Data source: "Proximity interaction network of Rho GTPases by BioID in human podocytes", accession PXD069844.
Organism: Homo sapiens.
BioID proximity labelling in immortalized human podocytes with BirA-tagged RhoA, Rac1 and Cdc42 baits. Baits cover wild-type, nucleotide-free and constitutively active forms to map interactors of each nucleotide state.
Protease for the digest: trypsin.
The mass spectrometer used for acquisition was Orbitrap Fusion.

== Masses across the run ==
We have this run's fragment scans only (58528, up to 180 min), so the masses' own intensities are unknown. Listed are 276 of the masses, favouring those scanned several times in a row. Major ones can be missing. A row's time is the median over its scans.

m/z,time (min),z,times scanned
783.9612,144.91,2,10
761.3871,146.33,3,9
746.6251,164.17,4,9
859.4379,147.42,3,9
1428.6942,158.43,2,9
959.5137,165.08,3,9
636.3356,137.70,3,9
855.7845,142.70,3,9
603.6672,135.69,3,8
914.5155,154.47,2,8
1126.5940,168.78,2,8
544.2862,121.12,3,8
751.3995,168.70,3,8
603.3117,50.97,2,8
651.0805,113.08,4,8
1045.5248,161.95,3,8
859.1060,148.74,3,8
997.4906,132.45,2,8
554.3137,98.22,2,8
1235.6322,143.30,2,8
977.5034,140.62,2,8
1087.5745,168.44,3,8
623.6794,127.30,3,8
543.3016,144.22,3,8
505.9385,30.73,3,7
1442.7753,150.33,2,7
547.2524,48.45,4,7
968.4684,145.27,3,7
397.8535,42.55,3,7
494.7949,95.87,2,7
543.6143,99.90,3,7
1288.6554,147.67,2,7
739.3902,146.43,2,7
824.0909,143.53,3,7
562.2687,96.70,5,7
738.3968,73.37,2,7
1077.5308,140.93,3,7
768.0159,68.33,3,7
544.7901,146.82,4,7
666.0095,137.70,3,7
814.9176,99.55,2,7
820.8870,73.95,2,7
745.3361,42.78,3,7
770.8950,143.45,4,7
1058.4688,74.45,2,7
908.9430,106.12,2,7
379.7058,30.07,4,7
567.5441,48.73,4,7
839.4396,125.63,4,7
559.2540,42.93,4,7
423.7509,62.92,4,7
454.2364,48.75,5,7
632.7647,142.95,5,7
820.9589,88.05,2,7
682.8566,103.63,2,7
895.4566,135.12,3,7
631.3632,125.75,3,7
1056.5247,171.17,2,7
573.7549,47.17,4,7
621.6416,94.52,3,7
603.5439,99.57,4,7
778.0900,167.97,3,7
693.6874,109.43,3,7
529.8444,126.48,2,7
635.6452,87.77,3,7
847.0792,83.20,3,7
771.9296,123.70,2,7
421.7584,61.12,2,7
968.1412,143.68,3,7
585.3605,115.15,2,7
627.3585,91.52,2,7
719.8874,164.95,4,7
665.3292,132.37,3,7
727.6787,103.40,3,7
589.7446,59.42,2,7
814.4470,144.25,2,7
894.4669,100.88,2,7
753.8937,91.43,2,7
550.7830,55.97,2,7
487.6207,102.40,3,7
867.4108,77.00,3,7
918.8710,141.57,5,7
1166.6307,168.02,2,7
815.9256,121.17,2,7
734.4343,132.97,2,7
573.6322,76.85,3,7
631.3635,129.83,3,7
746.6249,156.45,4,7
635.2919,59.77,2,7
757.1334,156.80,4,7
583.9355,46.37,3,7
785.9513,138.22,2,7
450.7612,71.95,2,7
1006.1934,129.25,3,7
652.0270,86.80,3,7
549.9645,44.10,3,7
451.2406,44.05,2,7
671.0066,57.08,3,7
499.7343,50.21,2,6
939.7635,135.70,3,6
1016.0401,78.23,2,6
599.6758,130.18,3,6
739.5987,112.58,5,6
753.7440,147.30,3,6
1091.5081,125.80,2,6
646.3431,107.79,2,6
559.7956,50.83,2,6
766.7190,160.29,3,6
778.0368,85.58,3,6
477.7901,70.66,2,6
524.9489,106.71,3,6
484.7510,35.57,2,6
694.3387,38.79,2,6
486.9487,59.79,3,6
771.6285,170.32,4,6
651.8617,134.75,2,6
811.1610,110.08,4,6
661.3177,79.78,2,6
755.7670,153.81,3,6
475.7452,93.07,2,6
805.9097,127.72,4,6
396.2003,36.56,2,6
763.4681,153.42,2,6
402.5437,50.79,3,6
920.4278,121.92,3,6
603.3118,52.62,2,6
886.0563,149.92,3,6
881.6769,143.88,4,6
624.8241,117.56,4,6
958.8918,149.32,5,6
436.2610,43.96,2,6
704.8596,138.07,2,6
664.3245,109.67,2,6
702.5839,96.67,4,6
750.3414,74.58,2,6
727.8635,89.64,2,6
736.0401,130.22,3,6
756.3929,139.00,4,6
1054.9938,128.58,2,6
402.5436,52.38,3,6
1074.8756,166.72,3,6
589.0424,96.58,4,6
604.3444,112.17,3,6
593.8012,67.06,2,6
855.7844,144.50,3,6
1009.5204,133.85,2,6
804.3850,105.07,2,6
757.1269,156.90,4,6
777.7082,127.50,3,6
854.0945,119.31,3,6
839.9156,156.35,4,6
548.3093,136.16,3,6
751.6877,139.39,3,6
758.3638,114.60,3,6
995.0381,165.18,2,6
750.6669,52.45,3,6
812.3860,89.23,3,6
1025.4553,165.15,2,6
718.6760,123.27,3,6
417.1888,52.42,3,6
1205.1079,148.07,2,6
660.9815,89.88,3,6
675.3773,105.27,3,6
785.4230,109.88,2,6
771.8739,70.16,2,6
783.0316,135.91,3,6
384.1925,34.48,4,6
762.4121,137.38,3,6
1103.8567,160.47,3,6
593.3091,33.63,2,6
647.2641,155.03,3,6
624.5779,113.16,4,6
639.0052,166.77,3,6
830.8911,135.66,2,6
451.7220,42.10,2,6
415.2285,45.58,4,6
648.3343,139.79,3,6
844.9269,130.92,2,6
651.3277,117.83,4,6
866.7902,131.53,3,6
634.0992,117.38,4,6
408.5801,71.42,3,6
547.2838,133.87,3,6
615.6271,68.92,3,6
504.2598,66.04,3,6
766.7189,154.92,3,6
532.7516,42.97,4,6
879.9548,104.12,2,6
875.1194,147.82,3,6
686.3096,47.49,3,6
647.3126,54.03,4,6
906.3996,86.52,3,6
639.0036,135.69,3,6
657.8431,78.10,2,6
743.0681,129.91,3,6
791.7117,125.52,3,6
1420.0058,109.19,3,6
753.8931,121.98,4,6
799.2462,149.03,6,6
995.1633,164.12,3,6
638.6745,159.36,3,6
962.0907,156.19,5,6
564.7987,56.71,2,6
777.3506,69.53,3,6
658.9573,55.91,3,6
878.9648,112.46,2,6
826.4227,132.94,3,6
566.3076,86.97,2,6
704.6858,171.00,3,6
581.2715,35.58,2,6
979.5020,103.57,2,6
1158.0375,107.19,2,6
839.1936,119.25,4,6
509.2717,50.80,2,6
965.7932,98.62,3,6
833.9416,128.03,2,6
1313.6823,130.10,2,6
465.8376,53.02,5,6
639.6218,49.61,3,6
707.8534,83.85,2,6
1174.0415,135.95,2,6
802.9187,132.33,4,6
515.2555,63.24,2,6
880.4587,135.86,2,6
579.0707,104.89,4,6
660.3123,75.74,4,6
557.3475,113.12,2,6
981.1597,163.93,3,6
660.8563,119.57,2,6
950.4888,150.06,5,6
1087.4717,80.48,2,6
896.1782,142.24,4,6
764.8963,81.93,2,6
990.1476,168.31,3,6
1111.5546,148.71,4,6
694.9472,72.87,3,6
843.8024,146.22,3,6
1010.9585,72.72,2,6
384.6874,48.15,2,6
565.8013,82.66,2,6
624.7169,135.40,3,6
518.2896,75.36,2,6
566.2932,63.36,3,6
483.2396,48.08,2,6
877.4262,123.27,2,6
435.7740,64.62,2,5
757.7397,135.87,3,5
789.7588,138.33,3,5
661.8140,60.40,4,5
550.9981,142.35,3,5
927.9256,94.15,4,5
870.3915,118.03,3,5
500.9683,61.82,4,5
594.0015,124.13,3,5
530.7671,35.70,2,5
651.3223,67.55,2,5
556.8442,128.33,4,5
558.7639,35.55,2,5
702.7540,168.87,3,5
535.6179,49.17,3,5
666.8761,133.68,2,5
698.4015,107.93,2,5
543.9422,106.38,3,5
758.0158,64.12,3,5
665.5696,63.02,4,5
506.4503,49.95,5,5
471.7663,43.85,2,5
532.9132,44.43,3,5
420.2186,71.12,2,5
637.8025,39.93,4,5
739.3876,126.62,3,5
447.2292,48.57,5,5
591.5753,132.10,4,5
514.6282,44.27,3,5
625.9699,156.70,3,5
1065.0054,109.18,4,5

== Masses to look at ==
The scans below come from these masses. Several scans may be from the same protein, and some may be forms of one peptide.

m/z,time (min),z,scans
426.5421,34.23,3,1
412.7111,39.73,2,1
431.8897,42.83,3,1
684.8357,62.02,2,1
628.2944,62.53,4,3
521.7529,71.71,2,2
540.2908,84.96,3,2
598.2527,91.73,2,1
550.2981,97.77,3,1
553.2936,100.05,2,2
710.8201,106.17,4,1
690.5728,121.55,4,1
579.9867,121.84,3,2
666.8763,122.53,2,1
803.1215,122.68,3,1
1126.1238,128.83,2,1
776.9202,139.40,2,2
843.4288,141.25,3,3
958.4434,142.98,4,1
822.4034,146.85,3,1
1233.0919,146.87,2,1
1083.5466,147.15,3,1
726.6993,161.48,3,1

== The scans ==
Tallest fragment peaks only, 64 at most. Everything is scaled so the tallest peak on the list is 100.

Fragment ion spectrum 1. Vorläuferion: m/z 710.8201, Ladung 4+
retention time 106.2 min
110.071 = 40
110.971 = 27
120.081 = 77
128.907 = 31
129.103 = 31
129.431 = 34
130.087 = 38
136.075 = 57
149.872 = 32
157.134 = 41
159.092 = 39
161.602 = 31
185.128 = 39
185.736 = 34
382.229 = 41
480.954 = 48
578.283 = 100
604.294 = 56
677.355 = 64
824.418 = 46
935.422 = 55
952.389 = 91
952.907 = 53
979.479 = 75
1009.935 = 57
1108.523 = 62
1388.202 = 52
Possible sequences:
1) GHGDSVDQLC(cm)WHPSNPDLFVTASGDK - possible
Peak assignments: 578.283 (y6) | 952.389 (b17++) | 120.081 (imm(F)) | 677.355 (y7) | 824.418 (y8) | 110.071 (imm(H)) | 159.092 (imm(W)) | 130.087 (y1-NH3) | 129.103 (y1-H2O)

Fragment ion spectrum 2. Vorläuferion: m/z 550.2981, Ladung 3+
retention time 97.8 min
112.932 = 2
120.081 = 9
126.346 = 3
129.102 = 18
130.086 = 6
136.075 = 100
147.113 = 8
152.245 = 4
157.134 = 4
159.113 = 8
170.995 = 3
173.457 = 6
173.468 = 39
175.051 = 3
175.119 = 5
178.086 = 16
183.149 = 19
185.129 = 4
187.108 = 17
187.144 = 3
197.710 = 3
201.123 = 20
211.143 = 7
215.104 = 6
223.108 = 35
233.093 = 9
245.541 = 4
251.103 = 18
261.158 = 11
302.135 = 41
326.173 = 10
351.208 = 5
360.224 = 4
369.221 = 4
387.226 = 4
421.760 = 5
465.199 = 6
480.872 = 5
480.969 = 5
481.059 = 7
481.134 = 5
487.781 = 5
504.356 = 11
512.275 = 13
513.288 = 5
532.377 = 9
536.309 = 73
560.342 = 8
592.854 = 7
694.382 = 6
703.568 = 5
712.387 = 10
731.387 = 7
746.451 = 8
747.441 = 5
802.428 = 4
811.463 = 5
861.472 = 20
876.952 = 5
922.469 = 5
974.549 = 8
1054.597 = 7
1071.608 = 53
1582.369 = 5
Possible sequences:
1) YSVDIPLDK(cm)TVVNK - likely
Peak assignments: 136.075 (imm(Y)) | 536.309 (y9++) | 1071.608 (y9) | 302.135 (internal DK(cm)) | 223.108 (a2) | 201.123 (internal TV) | 861.472 (y7) | 183.149 (internal IP-CO) | 129.102 (y1-H2O) | 251.103 (b2) | 187.108 (internal SV) | 512.275 (internal PLDK(cm)) | 261.158 (y2) | 326.173 (internal DIP) | 712.387 (internal PLDK(cm)TV) | 233.093 (b2-H2O) | 746.451 (y6) | 974.549 (y8) | 159.113 (internal SV-CO) | 147.113 (y1) | 560.342 (y5) | 592.854 (y10++) | 211.143 (internal IP) | 1054.597 (y9-NH3) | 215.104 (internal VD) | 465.199 (b4) | 130.086 (y1-NH3) | 487.781 (y8++) | 360.224 (y3) | 387.226 (internal K(cm)TV)

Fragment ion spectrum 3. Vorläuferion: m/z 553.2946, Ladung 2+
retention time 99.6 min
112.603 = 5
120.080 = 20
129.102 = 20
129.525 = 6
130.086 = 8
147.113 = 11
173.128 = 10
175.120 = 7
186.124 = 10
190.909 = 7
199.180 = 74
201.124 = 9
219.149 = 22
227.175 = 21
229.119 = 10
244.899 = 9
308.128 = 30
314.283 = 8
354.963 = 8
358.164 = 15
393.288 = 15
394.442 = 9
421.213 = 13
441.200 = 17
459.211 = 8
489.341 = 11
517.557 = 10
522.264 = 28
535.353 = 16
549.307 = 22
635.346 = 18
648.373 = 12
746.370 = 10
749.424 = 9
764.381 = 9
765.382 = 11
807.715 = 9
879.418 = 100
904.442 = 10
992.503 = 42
Possible sequences:
1) ILDELTLC(cm)K - confident
Peak assignments: 879.418 (y7) | 199.180 (a2) | 992.503 (y8) | 308.128 (y2) | 522.264 (y4) | 227.175 (b2) | 129.102 (y1-H2O) | 635.346 (y5) | 358.164 (internal LDE) | 421.213 (y3) | 147.113 (y1) | 229.119 (internal LD) | 746.370 (y6-H2O) | 764.381 (y6) | 201.124 (internal LD-CO) | 459.211 (internal DELT) | 130.086 (y1-NH3)

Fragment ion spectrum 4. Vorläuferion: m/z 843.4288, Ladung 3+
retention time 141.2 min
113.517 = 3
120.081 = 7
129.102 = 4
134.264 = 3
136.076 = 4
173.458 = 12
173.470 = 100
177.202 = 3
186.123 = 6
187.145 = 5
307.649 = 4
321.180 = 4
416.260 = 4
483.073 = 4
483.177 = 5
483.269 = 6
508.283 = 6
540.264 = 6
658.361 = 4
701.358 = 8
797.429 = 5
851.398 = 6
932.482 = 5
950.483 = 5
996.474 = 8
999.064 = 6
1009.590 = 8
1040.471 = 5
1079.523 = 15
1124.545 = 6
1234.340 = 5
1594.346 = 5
Possible sequences:
1) LHAGATNEGVEIVLQC(cm)LDVM(ox)LTK - probable
Peak assignments: 1079.523 (b11) | 996.474 (y8) | 851.398 (b9) | 508.283 (y4) | 1124.545 (y9) | 540.264 (b11++) | 932.482 (y16++) | 950.483 (b10) | 129.102 (y1-H2O)

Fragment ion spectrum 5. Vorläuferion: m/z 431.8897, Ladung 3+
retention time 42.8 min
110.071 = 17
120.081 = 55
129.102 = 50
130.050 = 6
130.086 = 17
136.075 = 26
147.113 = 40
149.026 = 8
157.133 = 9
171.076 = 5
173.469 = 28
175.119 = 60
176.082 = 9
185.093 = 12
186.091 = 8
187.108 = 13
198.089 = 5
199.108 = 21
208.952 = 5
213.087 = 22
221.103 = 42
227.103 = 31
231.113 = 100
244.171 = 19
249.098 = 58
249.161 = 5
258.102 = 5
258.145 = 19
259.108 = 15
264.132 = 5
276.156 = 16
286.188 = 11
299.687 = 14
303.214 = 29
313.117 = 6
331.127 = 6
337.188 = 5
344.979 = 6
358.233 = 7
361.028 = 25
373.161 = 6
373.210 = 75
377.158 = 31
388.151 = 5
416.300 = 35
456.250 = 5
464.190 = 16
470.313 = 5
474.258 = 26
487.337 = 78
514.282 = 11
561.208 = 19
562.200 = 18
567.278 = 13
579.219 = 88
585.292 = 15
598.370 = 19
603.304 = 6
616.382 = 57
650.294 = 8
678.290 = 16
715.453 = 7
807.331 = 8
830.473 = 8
Possible sequences:
1) (pyro)-QHQSDVEALKR - confident
Peak assignments: 579.219 (b5) | 487.337 (y4) | 175.119 (y1) | 249.098 (b2) | 616.382 (y5) | 221.103 (a2) | 416.300 (y3) | 377.158 (b3) | 303.214 (y2) | 244.171 (y4++) | 598.370 (y5-H2O) | 561.208 (b5-H2O) | 562.200 (b5-NH3) | 110.071 (imm(H)) | 464.190 (b4) | 678.290 (b6) | 299.687 (y5-H2O++) | 514.282 (y9-H2O++) | 286.188 (y2-NH3) | 650.294 (a6) | 807.331 (b7) | 830.473 (y7) | 715.453 (y6) | 358.233 (y6++) | 331.127 (internal QSD) | 313.117 (internal QSD-H2O) | 470.313 (y4-NH3)

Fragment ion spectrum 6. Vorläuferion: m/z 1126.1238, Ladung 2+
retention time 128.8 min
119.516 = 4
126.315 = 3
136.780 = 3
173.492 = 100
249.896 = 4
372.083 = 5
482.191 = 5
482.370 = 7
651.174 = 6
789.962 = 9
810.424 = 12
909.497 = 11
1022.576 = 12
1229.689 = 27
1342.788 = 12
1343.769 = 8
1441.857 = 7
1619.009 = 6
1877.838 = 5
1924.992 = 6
Possible sequences:
1) LC(cm)TLALHVLPNSSIGILATTR - possible
Peak assignments: 1229.689 (y12) | 1342.788 (y13) | 810.424 (b7) | 1022.576 (b9) | 909.497 (b8) | 789.962 (y15++) | 1441.857 (y14)

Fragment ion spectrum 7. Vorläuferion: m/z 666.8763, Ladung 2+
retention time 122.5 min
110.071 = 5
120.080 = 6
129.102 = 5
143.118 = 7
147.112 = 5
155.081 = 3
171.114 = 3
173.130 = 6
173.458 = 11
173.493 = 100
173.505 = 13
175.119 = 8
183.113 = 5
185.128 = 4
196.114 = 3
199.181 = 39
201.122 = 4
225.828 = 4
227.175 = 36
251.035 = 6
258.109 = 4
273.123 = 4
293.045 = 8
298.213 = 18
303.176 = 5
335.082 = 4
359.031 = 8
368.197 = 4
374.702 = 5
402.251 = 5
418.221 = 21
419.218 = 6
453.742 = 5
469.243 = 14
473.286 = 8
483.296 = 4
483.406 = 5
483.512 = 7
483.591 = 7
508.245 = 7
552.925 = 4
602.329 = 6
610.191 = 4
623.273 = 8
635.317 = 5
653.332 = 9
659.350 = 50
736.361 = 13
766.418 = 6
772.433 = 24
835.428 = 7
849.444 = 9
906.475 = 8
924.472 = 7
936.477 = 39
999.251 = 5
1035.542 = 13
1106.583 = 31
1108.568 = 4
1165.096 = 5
Possible sequences:
1) LLAVSLLDC(cm)TVK - confident
Peak assignments: 199.181 (a2) | 936.477 (y8) | 227.175 (b2) | 1106.583 (y10) | 298.213 (b3) | 1035.542 (y9) | 736.361 (y6) | 849.444 (y7) | 623.273 (y5) | 508.245 (y4) | 147.112 (y1) | 129.102 (y1-H2O)

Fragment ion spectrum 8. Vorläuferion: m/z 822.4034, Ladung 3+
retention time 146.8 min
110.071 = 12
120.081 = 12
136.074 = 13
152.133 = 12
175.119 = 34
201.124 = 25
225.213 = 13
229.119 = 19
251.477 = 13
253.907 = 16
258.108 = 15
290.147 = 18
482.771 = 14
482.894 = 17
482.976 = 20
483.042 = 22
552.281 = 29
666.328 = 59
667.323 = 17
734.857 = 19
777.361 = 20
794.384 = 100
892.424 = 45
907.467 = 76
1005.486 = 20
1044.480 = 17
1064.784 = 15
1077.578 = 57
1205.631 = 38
Possible sequences:
1) SC(cm)TVLNVEGDALGAGLLQNYVDR - probable
Peak assignments: 794.384 (y6) | 907.467 (y7) | 666.328 (y5) | 1077.578 (y9) | 1205.631 (y11) | 175.119 (y1) | 552.281 (y4) | 201.124 (internal TV) | 777.361 (y6-NH3) | 229.119 (internal VE) | 290.147 (y2) | 136.074 (imm(Y))

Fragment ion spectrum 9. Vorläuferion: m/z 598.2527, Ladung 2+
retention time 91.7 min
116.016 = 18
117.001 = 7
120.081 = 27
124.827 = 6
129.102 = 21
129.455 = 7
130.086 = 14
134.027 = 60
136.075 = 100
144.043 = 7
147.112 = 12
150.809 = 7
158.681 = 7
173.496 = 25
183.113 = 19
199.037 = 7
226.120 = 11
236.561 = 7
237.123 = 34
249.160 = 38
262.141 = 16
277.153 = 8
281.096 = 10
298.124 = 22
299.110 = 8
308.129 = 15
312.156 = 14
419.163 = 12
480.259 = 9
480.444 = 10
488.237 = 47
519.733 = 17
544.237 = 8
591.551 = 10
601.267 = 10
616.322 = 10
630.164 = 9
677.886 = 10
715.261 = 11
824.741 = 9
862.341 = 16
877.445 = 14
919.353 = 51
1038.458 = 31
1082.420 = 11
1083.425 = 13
Possible sequences:
1) IYGFYDEC(cm)K - confident
Peak assignments: 136.075 (imm(Y)) | 919.353 (y7) | 249.160 (a2) | 120.081 (imm(F)) | 129.102 (y1-H2O) | 862.341 (y6) | 308.129 (y2) | 130.086 (y1-NH3) | 1083.425 (y8 isotope) | 147.112 (y1) | 419.163 (y3-H2O) | 1082.420 (y8) | 715.261 (y5) | 277.153 (b2)

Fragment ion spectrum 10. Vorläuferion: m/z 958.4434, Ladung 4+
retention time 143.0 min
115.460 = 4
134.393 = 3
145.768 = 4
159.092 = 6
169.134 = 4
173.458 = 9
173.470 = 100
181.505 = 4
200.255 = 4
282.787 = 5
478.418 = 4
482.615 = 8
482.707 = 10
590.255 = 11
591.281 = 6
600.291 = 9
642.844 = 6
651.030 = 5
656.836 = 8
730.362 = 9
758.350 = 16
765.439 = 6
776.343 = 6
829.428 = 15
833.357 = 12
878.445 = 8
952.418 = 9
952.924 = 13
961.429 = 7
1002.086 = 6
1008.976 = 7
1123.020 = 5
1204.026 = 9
Possible sequences:
1) IM(ox)RPTDVPDTGLLC(cm)DLLWSDPDKDVQGWGENDR - probable
Peak assignments: 758.350 (y13++) | 829.428 (b7) | 952.924 (y16++ isotope) | 833.357 (y7) | 590.255 (y5) | 952.418 (y16++) | 600.291 (b11++) | 730.362 (b6) | 656.836 (b12++) | 1008.976 (y17++) | 961.429 (y8) | 591.281 (b11-H2O++) | 776.343 (y6) | 159.092 (imm(W)) | 1123.020 (y19++)

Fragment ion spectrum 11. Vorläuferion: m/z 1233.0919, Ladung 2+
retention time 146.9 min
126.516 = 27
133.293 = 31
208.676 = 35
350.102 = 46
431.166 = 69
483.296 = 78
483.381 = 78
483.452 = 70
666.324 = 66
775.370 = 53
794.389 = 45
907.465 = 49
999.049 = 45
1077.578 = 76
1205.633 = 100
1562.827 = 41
Same neutral mass as scan 8, in a different charge state and at about the same time. Recurring here: scan 8's y5, y6, y7, y9 and y11.
Possible sequences:
1) SC(cm)TVLNVEGDALGAGLLQNYVDR - probable
Peak assignments: 1205.633 (y11) | 1077.578 (y9) | 431.166 (b4-H2O) | 666.324 (y5) | 775.370 (b7) | 907.465 (y7) | 350.102 (b3) | 794.389 (y6)

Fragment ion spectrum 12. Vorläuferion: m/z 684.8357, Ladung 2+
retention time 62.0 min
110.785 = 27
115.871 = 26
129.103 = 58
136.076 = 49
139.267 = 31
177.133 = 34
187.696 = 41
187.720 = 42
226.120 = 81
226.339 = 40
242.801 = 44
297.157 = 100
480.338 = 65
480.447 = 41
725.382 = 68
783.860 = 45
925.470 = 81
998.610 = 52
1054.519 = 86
Possible sequences: unidentified

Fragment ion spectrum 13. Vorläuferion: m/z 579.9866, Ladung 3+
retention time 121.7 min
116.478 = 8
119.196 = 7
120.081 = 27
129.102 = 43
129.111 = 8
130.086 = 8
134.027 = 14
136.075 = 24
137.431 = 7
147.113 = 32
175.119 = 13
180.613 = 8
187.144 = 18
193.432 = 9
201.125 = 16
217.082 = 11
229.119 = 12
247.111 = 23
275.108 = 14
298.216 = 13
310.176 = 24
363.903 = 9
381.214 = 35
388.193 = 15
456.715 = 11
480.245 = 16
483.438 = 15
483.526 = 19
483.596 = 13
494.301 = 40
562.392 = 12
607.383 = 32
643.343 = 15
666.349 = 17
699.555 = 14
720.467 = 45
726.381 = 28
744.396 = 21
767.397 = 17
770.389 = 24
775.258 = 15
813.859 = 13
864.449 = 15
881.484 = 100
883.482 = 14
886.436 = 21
Possible sequences:
1) GKQSLETIC(cm)LLLAYK - confident
Peak assignments: 881.484 (y7) | 720.467 (y6) | 129.102 (y1-H2O) | 494.301 (y4) | 381.214 (y3) | 607.383 (y5) | 147.113 (y1) | 726.381 (b7-H2O) | 136.075 (imm(Y)) | 310.176 (y2) | 247.111 (internal IC(cm)-CO) | 744.396 (b7) | 201.125 (internal SL) | 864.449 (y7-NH3) | 643.343 (b6) | 388.193 (internal IC(cm)L) | 275.108 (internal IC(cm)) | 298.216 (internal LLA) | 130.086 (y1-NH3)

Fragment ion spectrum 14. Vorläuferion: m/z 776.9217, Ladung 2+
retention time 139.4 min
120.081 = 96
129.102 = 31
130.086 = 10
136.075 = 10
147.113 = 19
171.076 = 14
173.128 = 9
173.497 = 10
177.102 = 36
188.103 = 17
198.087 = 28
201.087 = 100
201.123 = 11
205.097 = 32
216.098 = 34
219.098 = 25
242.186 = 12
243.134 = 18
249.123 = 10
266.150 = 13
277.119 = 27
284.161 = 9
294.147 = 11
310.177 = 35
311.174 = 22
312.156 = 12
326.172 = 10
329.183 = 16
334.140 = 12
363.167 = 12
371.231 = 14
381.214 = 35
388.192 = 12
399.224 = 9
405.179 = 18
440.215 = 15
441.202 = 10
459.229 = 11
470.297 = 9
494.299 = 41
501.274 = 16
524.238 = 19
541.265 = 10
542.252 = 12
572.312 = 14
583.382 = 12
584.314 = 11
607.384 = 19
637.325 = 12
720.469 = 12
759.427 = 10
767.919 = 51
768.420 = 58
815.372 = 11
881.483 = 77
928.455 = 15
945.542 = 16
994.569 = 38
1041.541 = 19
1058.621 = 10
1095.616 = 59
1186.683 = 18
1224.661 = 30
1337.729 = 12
Relative to scan 13, this peptide measures about 185.11 Da lighter. The peaks in common include scan 13's y1, y2, y3, y4, y5, y6 and y7.
Possible sequences:
1) QSLETIC(cm)LLLAYK - confident
Peak assignments: 881.483 (y7) | 1095.616 (y9) | 768.420 (p-H2O++ isotope) | 767.919 (p-H2O++) | 494.299 (y4) | 994.569 (y8) | 310.177 (y2) | 381.214 (y3) | 216.098 (b2) | 129.102 (y1-H2O) | 1224.661 (y10) | 198.087 (b2-H2O) | 311.174 (b3-H2O) | 607.384 (y5) | 1041.541 (b9-H2O) | 147.113 (y1) | 243.134 (internal LE) | 188.103 (a2) | 501.274 (internal IC(cm)LL) | 329.183 (b3) | 440.215 (b4-H2O) | 928.455 (b8-H2O) | 388.192 (internal IC(cm)L) | 542.252 (b5-NH3) | 312.156 (b3-NH3) | 720.469 (y6) | 201.123 (internal SL) | 136.075 (imm(Y)) | 541.265 (b5-H2O) | 130.086 (y1-NH3) | 441.202 (b4-NH3) | 173.128 (internal SL-CO)
Likely also present: LKEIVTNFLAGFEA [z=2] - 219.098 (y2) | 242.186 (b2) | 371.231 (b3) | 583.382 (b5) | 945.542 (b8) | 1186.683 (b11)

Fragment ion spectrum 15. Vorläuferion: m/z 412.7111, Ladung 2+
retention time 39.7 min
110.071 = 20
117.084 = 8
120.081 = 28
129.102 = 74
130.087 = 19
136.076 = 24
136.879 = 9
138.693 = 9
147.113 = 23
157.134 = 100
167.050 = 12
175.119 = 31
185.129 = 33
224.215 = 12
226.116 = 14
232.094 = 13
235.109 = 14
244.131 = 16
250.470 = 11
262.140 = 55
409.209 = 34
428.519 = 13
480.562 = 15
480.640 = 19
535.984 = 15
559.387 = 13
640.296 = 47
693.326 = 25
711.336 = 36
Possible sequences:
1) LASGSFDK - confident
Peak assignments: 157.134 (a2) | 129.102 (y1-H2O) | 262.140 (y2) | 640.296 (y6) | 711.336 (y7) | 409.209 (y3) | 185.129 (b2) | 120.081 (imm(F)) | 693.326 (y7-H2O) | 147.113 (y1) | 130.087 (y1-NH3) | 244.131 (y2-H2O) | 235.109 (internal SF) | 232.094 (internal SGS)

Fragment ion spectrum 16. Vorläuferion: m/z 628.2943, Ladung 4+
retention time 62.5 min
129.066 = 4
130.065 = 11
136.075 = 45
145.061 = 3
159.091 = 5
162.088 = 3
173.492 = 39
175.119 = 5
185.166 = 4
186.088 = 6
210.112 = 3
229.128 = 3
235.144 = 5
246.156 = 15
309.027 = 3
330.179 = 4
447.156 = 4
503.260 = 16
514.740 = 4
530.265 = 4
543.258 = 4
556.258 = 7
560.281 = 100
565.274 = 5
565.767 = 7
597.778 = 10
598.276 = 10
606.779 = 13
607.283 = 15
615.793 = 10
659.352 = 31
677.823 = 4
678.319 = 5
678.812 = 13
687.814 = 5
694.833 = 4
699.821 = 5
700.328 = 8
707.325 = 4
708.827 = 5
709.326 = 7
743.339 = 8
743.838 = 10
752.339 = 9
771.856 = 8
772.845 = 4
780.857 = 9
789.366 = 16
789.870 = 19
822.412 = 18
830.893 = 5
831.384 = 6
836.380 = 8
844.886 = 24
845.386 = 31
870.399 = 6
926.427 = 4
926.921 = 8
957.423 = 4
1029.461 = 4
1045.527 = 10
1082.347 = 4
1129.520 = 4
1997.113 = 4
Possible sequences:
1) NNYRNAHSATTWSGQYVGGAEAR - confident
Peak assignments: 560.281 (y6) | 136.075 (imm(Y)) | 659.352 (y7) | 845.386 (b15++ isotope) | 844.886 (b15++) | 822.412 (y8) | 503.260 (y5) | 607.283 (b11-NH3++) | 246.156 (y2) | 606.779 (b11-H2O++) | 615.793 (b11++) | 743.838 (b13-NH3++) | 780.857 (b14++) | 752.339 (b13++) | 926.921 (b16++ isotope) | 771.856 (b14-H2O++) | 743.339 (b13-H2O++) | 700.328 (b12-H2O++ isotope) | 836.380 (b15-NH3++) | 556.258 (b10-H2O++) | 709.326 (b12++ isotope) | 870.399 (b7) | 186.088 (internal NA) | 175.119 (y1) | 708.827 (b12++) | 159.091 (imm(W)) | 699.821 (b12-H2O++) | 514.740 (b9++) | 957.423 (b8) | 1129.520 (b10) | 926.427 (b16++) | 543.258 (y6-NH3) | 129.066 (internal GA) | 330.179 (y7++) | 145.061 (internal SG) | 229.128 (y2-NH3)

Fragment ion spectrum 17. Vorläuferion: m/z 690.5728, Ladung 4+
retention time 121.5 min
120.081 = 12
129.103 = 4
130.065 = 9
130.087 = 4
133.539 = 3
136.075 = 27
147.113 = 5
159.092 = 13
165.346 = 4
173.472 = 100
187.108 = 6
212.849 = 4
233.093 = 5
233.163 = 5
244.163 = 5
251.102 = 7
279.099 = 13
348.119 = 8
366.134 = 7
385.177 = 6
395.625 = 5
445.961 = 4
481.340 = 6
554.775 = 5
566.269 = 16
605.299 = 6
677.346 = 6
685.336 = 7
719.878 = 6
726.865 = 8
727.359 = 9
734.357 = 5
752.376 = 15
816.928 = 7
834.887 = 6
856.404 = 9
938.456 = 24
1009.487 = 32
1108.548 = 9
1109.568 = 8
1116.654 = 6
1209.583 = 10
Possible sequences:
1) YDSAPATDGSGTALGWTVAWK(cm)NNYR - possible
Peak assignments: 1009.487 (y7) | 136.075 (imm(Y)) | 938.456 (y6) | 566.269 (y4) | 752.376 (y5) | 159.092 (imm(W)) | 279.099 (b2) | 1209.583 (y9) | 1108.548 (y8) | 726.865 (y11++) | 348.119 (b3-H2O) | 366.134 (b3) | 251.102 (a2) | 685.336 (y18+++) | 605.299 (y9++) | 554.775 (y8++)

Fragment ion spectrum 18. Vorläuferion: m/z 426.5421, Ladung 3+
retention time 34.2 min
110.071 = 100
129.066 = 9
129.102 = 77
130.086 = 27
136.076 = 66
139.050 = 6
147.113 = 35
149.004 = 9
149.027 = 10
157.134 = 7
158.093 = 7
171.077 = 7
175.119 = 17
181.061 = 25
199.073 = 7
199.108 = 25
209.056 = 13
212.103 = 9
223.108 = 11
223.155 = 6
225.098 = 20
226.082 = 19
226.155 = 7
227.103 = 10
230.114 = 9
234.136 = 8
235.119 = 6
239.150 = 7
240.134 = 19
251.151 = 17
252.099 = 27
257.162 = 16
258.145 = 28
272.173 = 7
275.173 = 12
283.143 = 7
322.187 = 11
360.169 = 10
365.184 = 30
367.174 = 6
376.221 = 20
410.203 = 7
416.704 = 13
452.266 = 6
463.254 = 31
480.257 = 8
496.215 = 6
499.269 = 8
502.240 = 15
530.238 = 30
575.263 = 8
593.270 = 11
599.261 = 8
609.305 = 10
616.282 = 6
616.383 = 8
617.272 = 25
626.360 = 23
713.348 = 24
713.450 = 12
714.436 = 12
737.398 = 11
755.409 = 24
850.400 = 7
Possible sequences:
1) ENALHSYSTQK - confident
Peak assignments: 110.071 (imm(H)) | 129.102 (y1-H2O) | 136.076 (imm(Y)) | 147.113 (y1) | 463.254 (y4) | 258.145 (y2-NH3) | 130.086 (y1-NH3) | 713.348 (y6) | 376.221 (y3) | 226.082 (b2-H2O) | 257.162 (y2-H2O) | 416.704 (y7-H2O++) | 275.173 (y2) | 322.187 (internal ALH) | 850.400 (y7) | 410.203 (b4-H2O) | 283.143 (b5++)

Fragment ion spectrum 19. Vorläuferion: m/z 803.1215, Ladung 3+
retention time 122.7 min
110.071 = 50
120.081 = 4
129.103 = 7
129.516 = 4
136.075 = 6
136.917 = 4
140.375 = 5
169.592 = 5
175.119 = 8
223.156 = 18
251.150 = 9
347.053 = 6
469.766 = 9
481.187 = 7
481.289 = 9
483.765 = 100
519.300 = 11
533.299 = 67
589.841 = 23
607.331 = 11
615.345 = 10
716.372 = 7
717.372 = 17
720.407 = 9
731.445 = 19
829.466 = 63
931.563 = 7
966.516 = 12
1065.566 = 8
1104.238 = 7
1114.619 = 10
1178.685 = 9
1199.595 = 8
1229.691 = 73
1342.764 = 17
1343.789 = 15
Possible sequences:
1) RLC(cm)TLALHVLPNSSIGILATTR - probable
Peak assignments: 483.765 (b8++) | 1229.691 (y12) | 533.299 (b9++) | 829.466 (b7) | 110.071 (imm(H)) | 589.841 (b10++) | 731.445 (y7) | 223.156 (internal LH-CO) | 1342.764 (y13) | 966.516 (b8) | 1114.619 (y11-H2O) | 615.345 (y12++) | 1178.685 (b10) | 251.150 (internal LH) | 175.119 (y1) | 716.372 (b6) | 931.563 (y9)

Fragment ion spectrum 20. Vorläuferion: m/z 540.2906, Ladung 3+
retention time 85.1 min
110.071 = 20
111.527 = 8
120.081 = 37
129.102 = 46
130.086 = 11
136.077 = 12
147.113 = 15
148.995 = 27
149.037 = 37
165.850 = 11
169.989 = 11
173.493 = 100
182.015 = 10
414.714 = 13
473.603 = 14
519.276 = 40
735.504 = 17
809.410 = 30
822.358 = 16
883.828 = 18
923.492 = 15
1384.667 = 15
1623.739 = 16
Possible sequences: no reliable match

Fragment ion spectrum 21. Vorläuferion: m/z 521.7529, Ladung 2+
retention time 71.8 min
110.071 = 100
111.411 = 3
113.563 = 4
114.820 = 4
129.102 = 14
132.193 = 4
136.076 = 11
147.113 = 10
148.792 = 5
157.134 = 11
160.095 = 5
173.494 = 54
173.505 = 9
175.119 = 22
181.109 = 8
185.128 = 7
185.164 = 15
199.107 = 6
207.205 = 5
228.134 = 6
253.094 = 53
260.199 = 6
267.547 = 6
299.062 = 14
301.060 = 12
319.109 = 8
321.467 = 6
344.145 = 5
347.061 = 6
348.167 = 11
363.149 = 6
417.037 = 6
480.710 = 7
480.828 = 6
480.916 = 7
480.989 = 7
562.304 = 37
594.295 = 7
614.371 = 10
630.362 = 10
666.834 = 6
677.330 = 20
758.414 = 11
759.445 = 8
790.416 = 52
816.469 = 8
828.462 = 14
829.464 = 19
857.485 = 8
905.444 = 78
Possible sequences:
1) HDLDLIC(cm)R - confident
Peak assignments: 110.071 (imm(H)) | 905.444 (y7) | 253.094 (b2) | 790.416 (y6) | 562.304 (y4) | 175.119 (y1) | 677.330 (y5) | 348.167 (b3-H2O) | 319.109 (y2-NH3) | 594.295 (b5) | 344.145 (internal DLD)

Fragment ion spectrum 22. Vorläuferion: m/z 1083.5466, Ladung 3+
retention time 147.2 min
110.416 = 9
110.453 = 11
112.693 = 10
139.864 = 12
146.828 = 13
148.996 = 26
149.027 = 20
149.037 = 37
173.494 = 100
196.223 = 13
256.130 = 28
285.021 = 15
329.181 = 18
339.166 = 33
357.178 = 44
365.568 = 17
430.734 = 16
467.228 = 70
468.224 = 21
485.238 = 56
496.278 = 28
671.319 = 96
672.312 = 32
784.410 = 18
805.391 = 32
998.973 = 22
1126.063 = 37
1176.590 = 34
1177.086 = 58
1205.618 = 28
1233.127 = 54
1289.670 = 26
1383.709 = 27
Possible sequences:
1) (fo)-INTQWLLTSGTTEANAWKSTLVGHDTFTK - possible
Peak assignments: 671.319 (b5) | 467.228 (b4-H2O) | 1177.086 (y22++ isotope) | 485.238 (b4) | 1233.127 (y23++) | 357.178 (b3) | 1126.063 (y21++) | 1176.590 (y22++) | 339.166 (b3-H2O) | 805.391 (y7) | 1205.618 (y11) | 496.278 (y4) | 256.130 (b2) | 1289.670 (y24++) | 784.410 (b6) | 329.181 (a3)

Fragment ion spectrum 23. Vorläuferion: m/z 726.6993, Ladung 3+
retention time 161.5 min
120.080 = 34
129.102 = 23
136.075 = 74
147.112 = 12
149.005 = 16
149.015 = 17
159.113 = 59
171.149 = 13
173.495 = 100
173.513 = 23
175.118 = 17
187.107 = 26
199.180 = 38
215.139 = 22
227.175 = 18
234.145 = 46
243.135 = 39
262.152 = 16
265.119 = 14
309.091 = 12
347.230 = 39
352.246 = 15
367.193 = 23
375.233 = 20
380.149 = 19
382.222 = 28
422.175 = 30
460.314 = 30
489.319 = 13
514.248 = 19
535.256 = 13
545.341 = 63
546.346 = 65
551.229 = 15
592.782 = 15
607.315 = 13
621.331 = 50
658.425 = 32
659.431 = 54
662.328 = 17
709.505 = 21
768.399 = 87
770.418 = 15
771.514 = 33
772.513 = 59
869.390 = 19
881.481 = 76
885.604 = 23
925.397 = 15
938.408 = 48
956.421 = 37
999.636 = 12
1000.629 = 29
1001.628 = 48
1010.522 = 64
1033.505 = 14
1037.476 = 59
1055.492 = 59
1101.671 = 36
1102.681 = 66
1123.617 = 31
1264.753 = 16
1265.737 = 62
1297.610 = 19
Possible sequences:
1) ILAC(cm)HGTDSVLELFC(cm)ILSK - confident
Peak assignments: 768.399 (y6) | 881.481 (y7) | 1010.522 (y8) | 1037.476 (b10-H2O) | 1055.492 (b10) | 621.331 (y5) | 938.408 (b9-H2O) | 234.145 (y2) | 347.230 (y3) | 199.180 (a2) | 956.421 (b9) | 120.080 (imm(F)) | 1123.617 (y9) | 460.314 (y4) | 422.175 (internal LFC(cm)) | 129.102 (y1-H2O) | 1297.610 (b12) | 869.390 (b8) | 227.175 (b2) | 147.112 (y1)
Likely also present: SVYTDILIGLLSR [z=2] - 175.118 (y1) | 187.107 (b2) | 262.152 (y2) | 375.233 (y3) | 545.341 (y5) | 658.425 (y6) | 771.514 (y7)

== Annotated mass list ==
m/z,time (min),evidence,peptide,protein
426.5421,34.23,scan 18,ENALHSYSTQK,TRIOBP
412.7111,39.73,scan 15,LASGSFDK,THOC3 (or a close relative)
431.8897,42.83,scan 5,(pyro)-QHQSDVEALKR,TRIOBP
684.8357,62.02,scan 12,unknown,-
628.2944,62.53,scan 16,NNYRNAHSATTWSGQYVGGAEAR,"Streptavidin (P22629) of Streptomyces avidinii, a contaminant"
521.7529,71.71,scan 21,HDLDLIC(cm)R,PPP1CB (or a close relative)
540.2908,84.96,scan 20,unknown,-
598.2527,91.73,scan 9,IYGFYDEC(cm)K,PPP1CB (or a close relative)
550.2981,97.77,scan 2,YSVDIPLDK(cm)TVVNK (uncertain),"RPL27, if the peptide is right"
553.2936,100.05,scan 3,ILDELTLC(cm)K,"KRT31 (or a close relative), a contaminant"
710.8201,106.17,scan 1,GHGDSVDQLC(cm)WHPSNPDLFVTASGDK (uncertain),"THOC3, if the peptide is right"
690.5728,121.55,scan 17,YDSAPATDGSGTALGWTVAWK(cm)NNYR (only a guess),"Streptavidin (P22629) of Streptomyces avidinii, a contaminant, if the peptide is right"
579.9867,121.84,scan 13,GKQSLETIC(cm)LLLAYK,PPP1CB (or a close relative)
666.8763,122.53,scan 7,LLAVSLLDC(cm)TVK,WDR3
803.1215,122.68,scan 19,RLC(cm)TLALHVLPNSSIGILATTR,NOC3L
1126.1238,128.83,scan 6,LC(cm)TLALHVLPNSSIGILATTR (uncertain),"NOC3L, if the peptide is right"
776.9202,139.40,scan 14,QSLETIC(cm)LLLAYK,PPP1CB (or a close relative)
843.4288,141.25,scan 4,LHAGATNEGVEIVLQC(cm)LDVM(ox)LTK,NOC3L
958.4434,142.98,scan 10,IM(ox)RPTDVPDTGLLC(cm)DLLWSDPDKDVQGWGENDR,PPP1CB
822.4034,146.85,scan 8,SC(cm)TVLNVEGDALGAGLLQNYVDR,SLC1A5
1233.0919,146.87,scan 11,SC(cm)TVLNVEGDALGAGLLQNYVDR,SLC1A5
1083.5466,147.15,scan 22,(fo)-INTQWLLTSGTTEANAWKSTLVGHDTFTK (only a guess),"Streptavidin (P22629) of Streptomyces avidinii, a contaminant, if the peptide is right"
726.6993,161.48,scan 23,ILAC(cm)HGTDSVLELFC(cm)ILSK,WDR3

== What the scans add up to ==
- Scans 4 and 19: 2 peptides of Nucleolar complex protein 3 homolog (NOC3L, Q8WTT2). These scans cover residues 591-613 and 629-650 of its 800 residues. Scan 6 may belong here too.
- Scans 5 and 18: 2 peptides of TRIO and F-actin-binding protein (TRIOBP, Q9H2D6). These scans cover residues 1903-1913 and 2190-2200 of its 2365 residues.
- Scans 7 and 23: 2 peptides of WD repeat-containing protein 3 (WDR3, Q9UNX4). These scans cover residues 293-311 and 563-574 of its 943 residues.
- Scans 9, 10, 13, 14 and 21: 5 peptides of Serine/threonine-protein phosphatase PP1-beta catalytic subunit (PPP1CB, P62140). These scans cover residues 96-110, 132-140, 188-220 and 238-245 of its 327 residues. 4 of the peptides could also come from a close relative.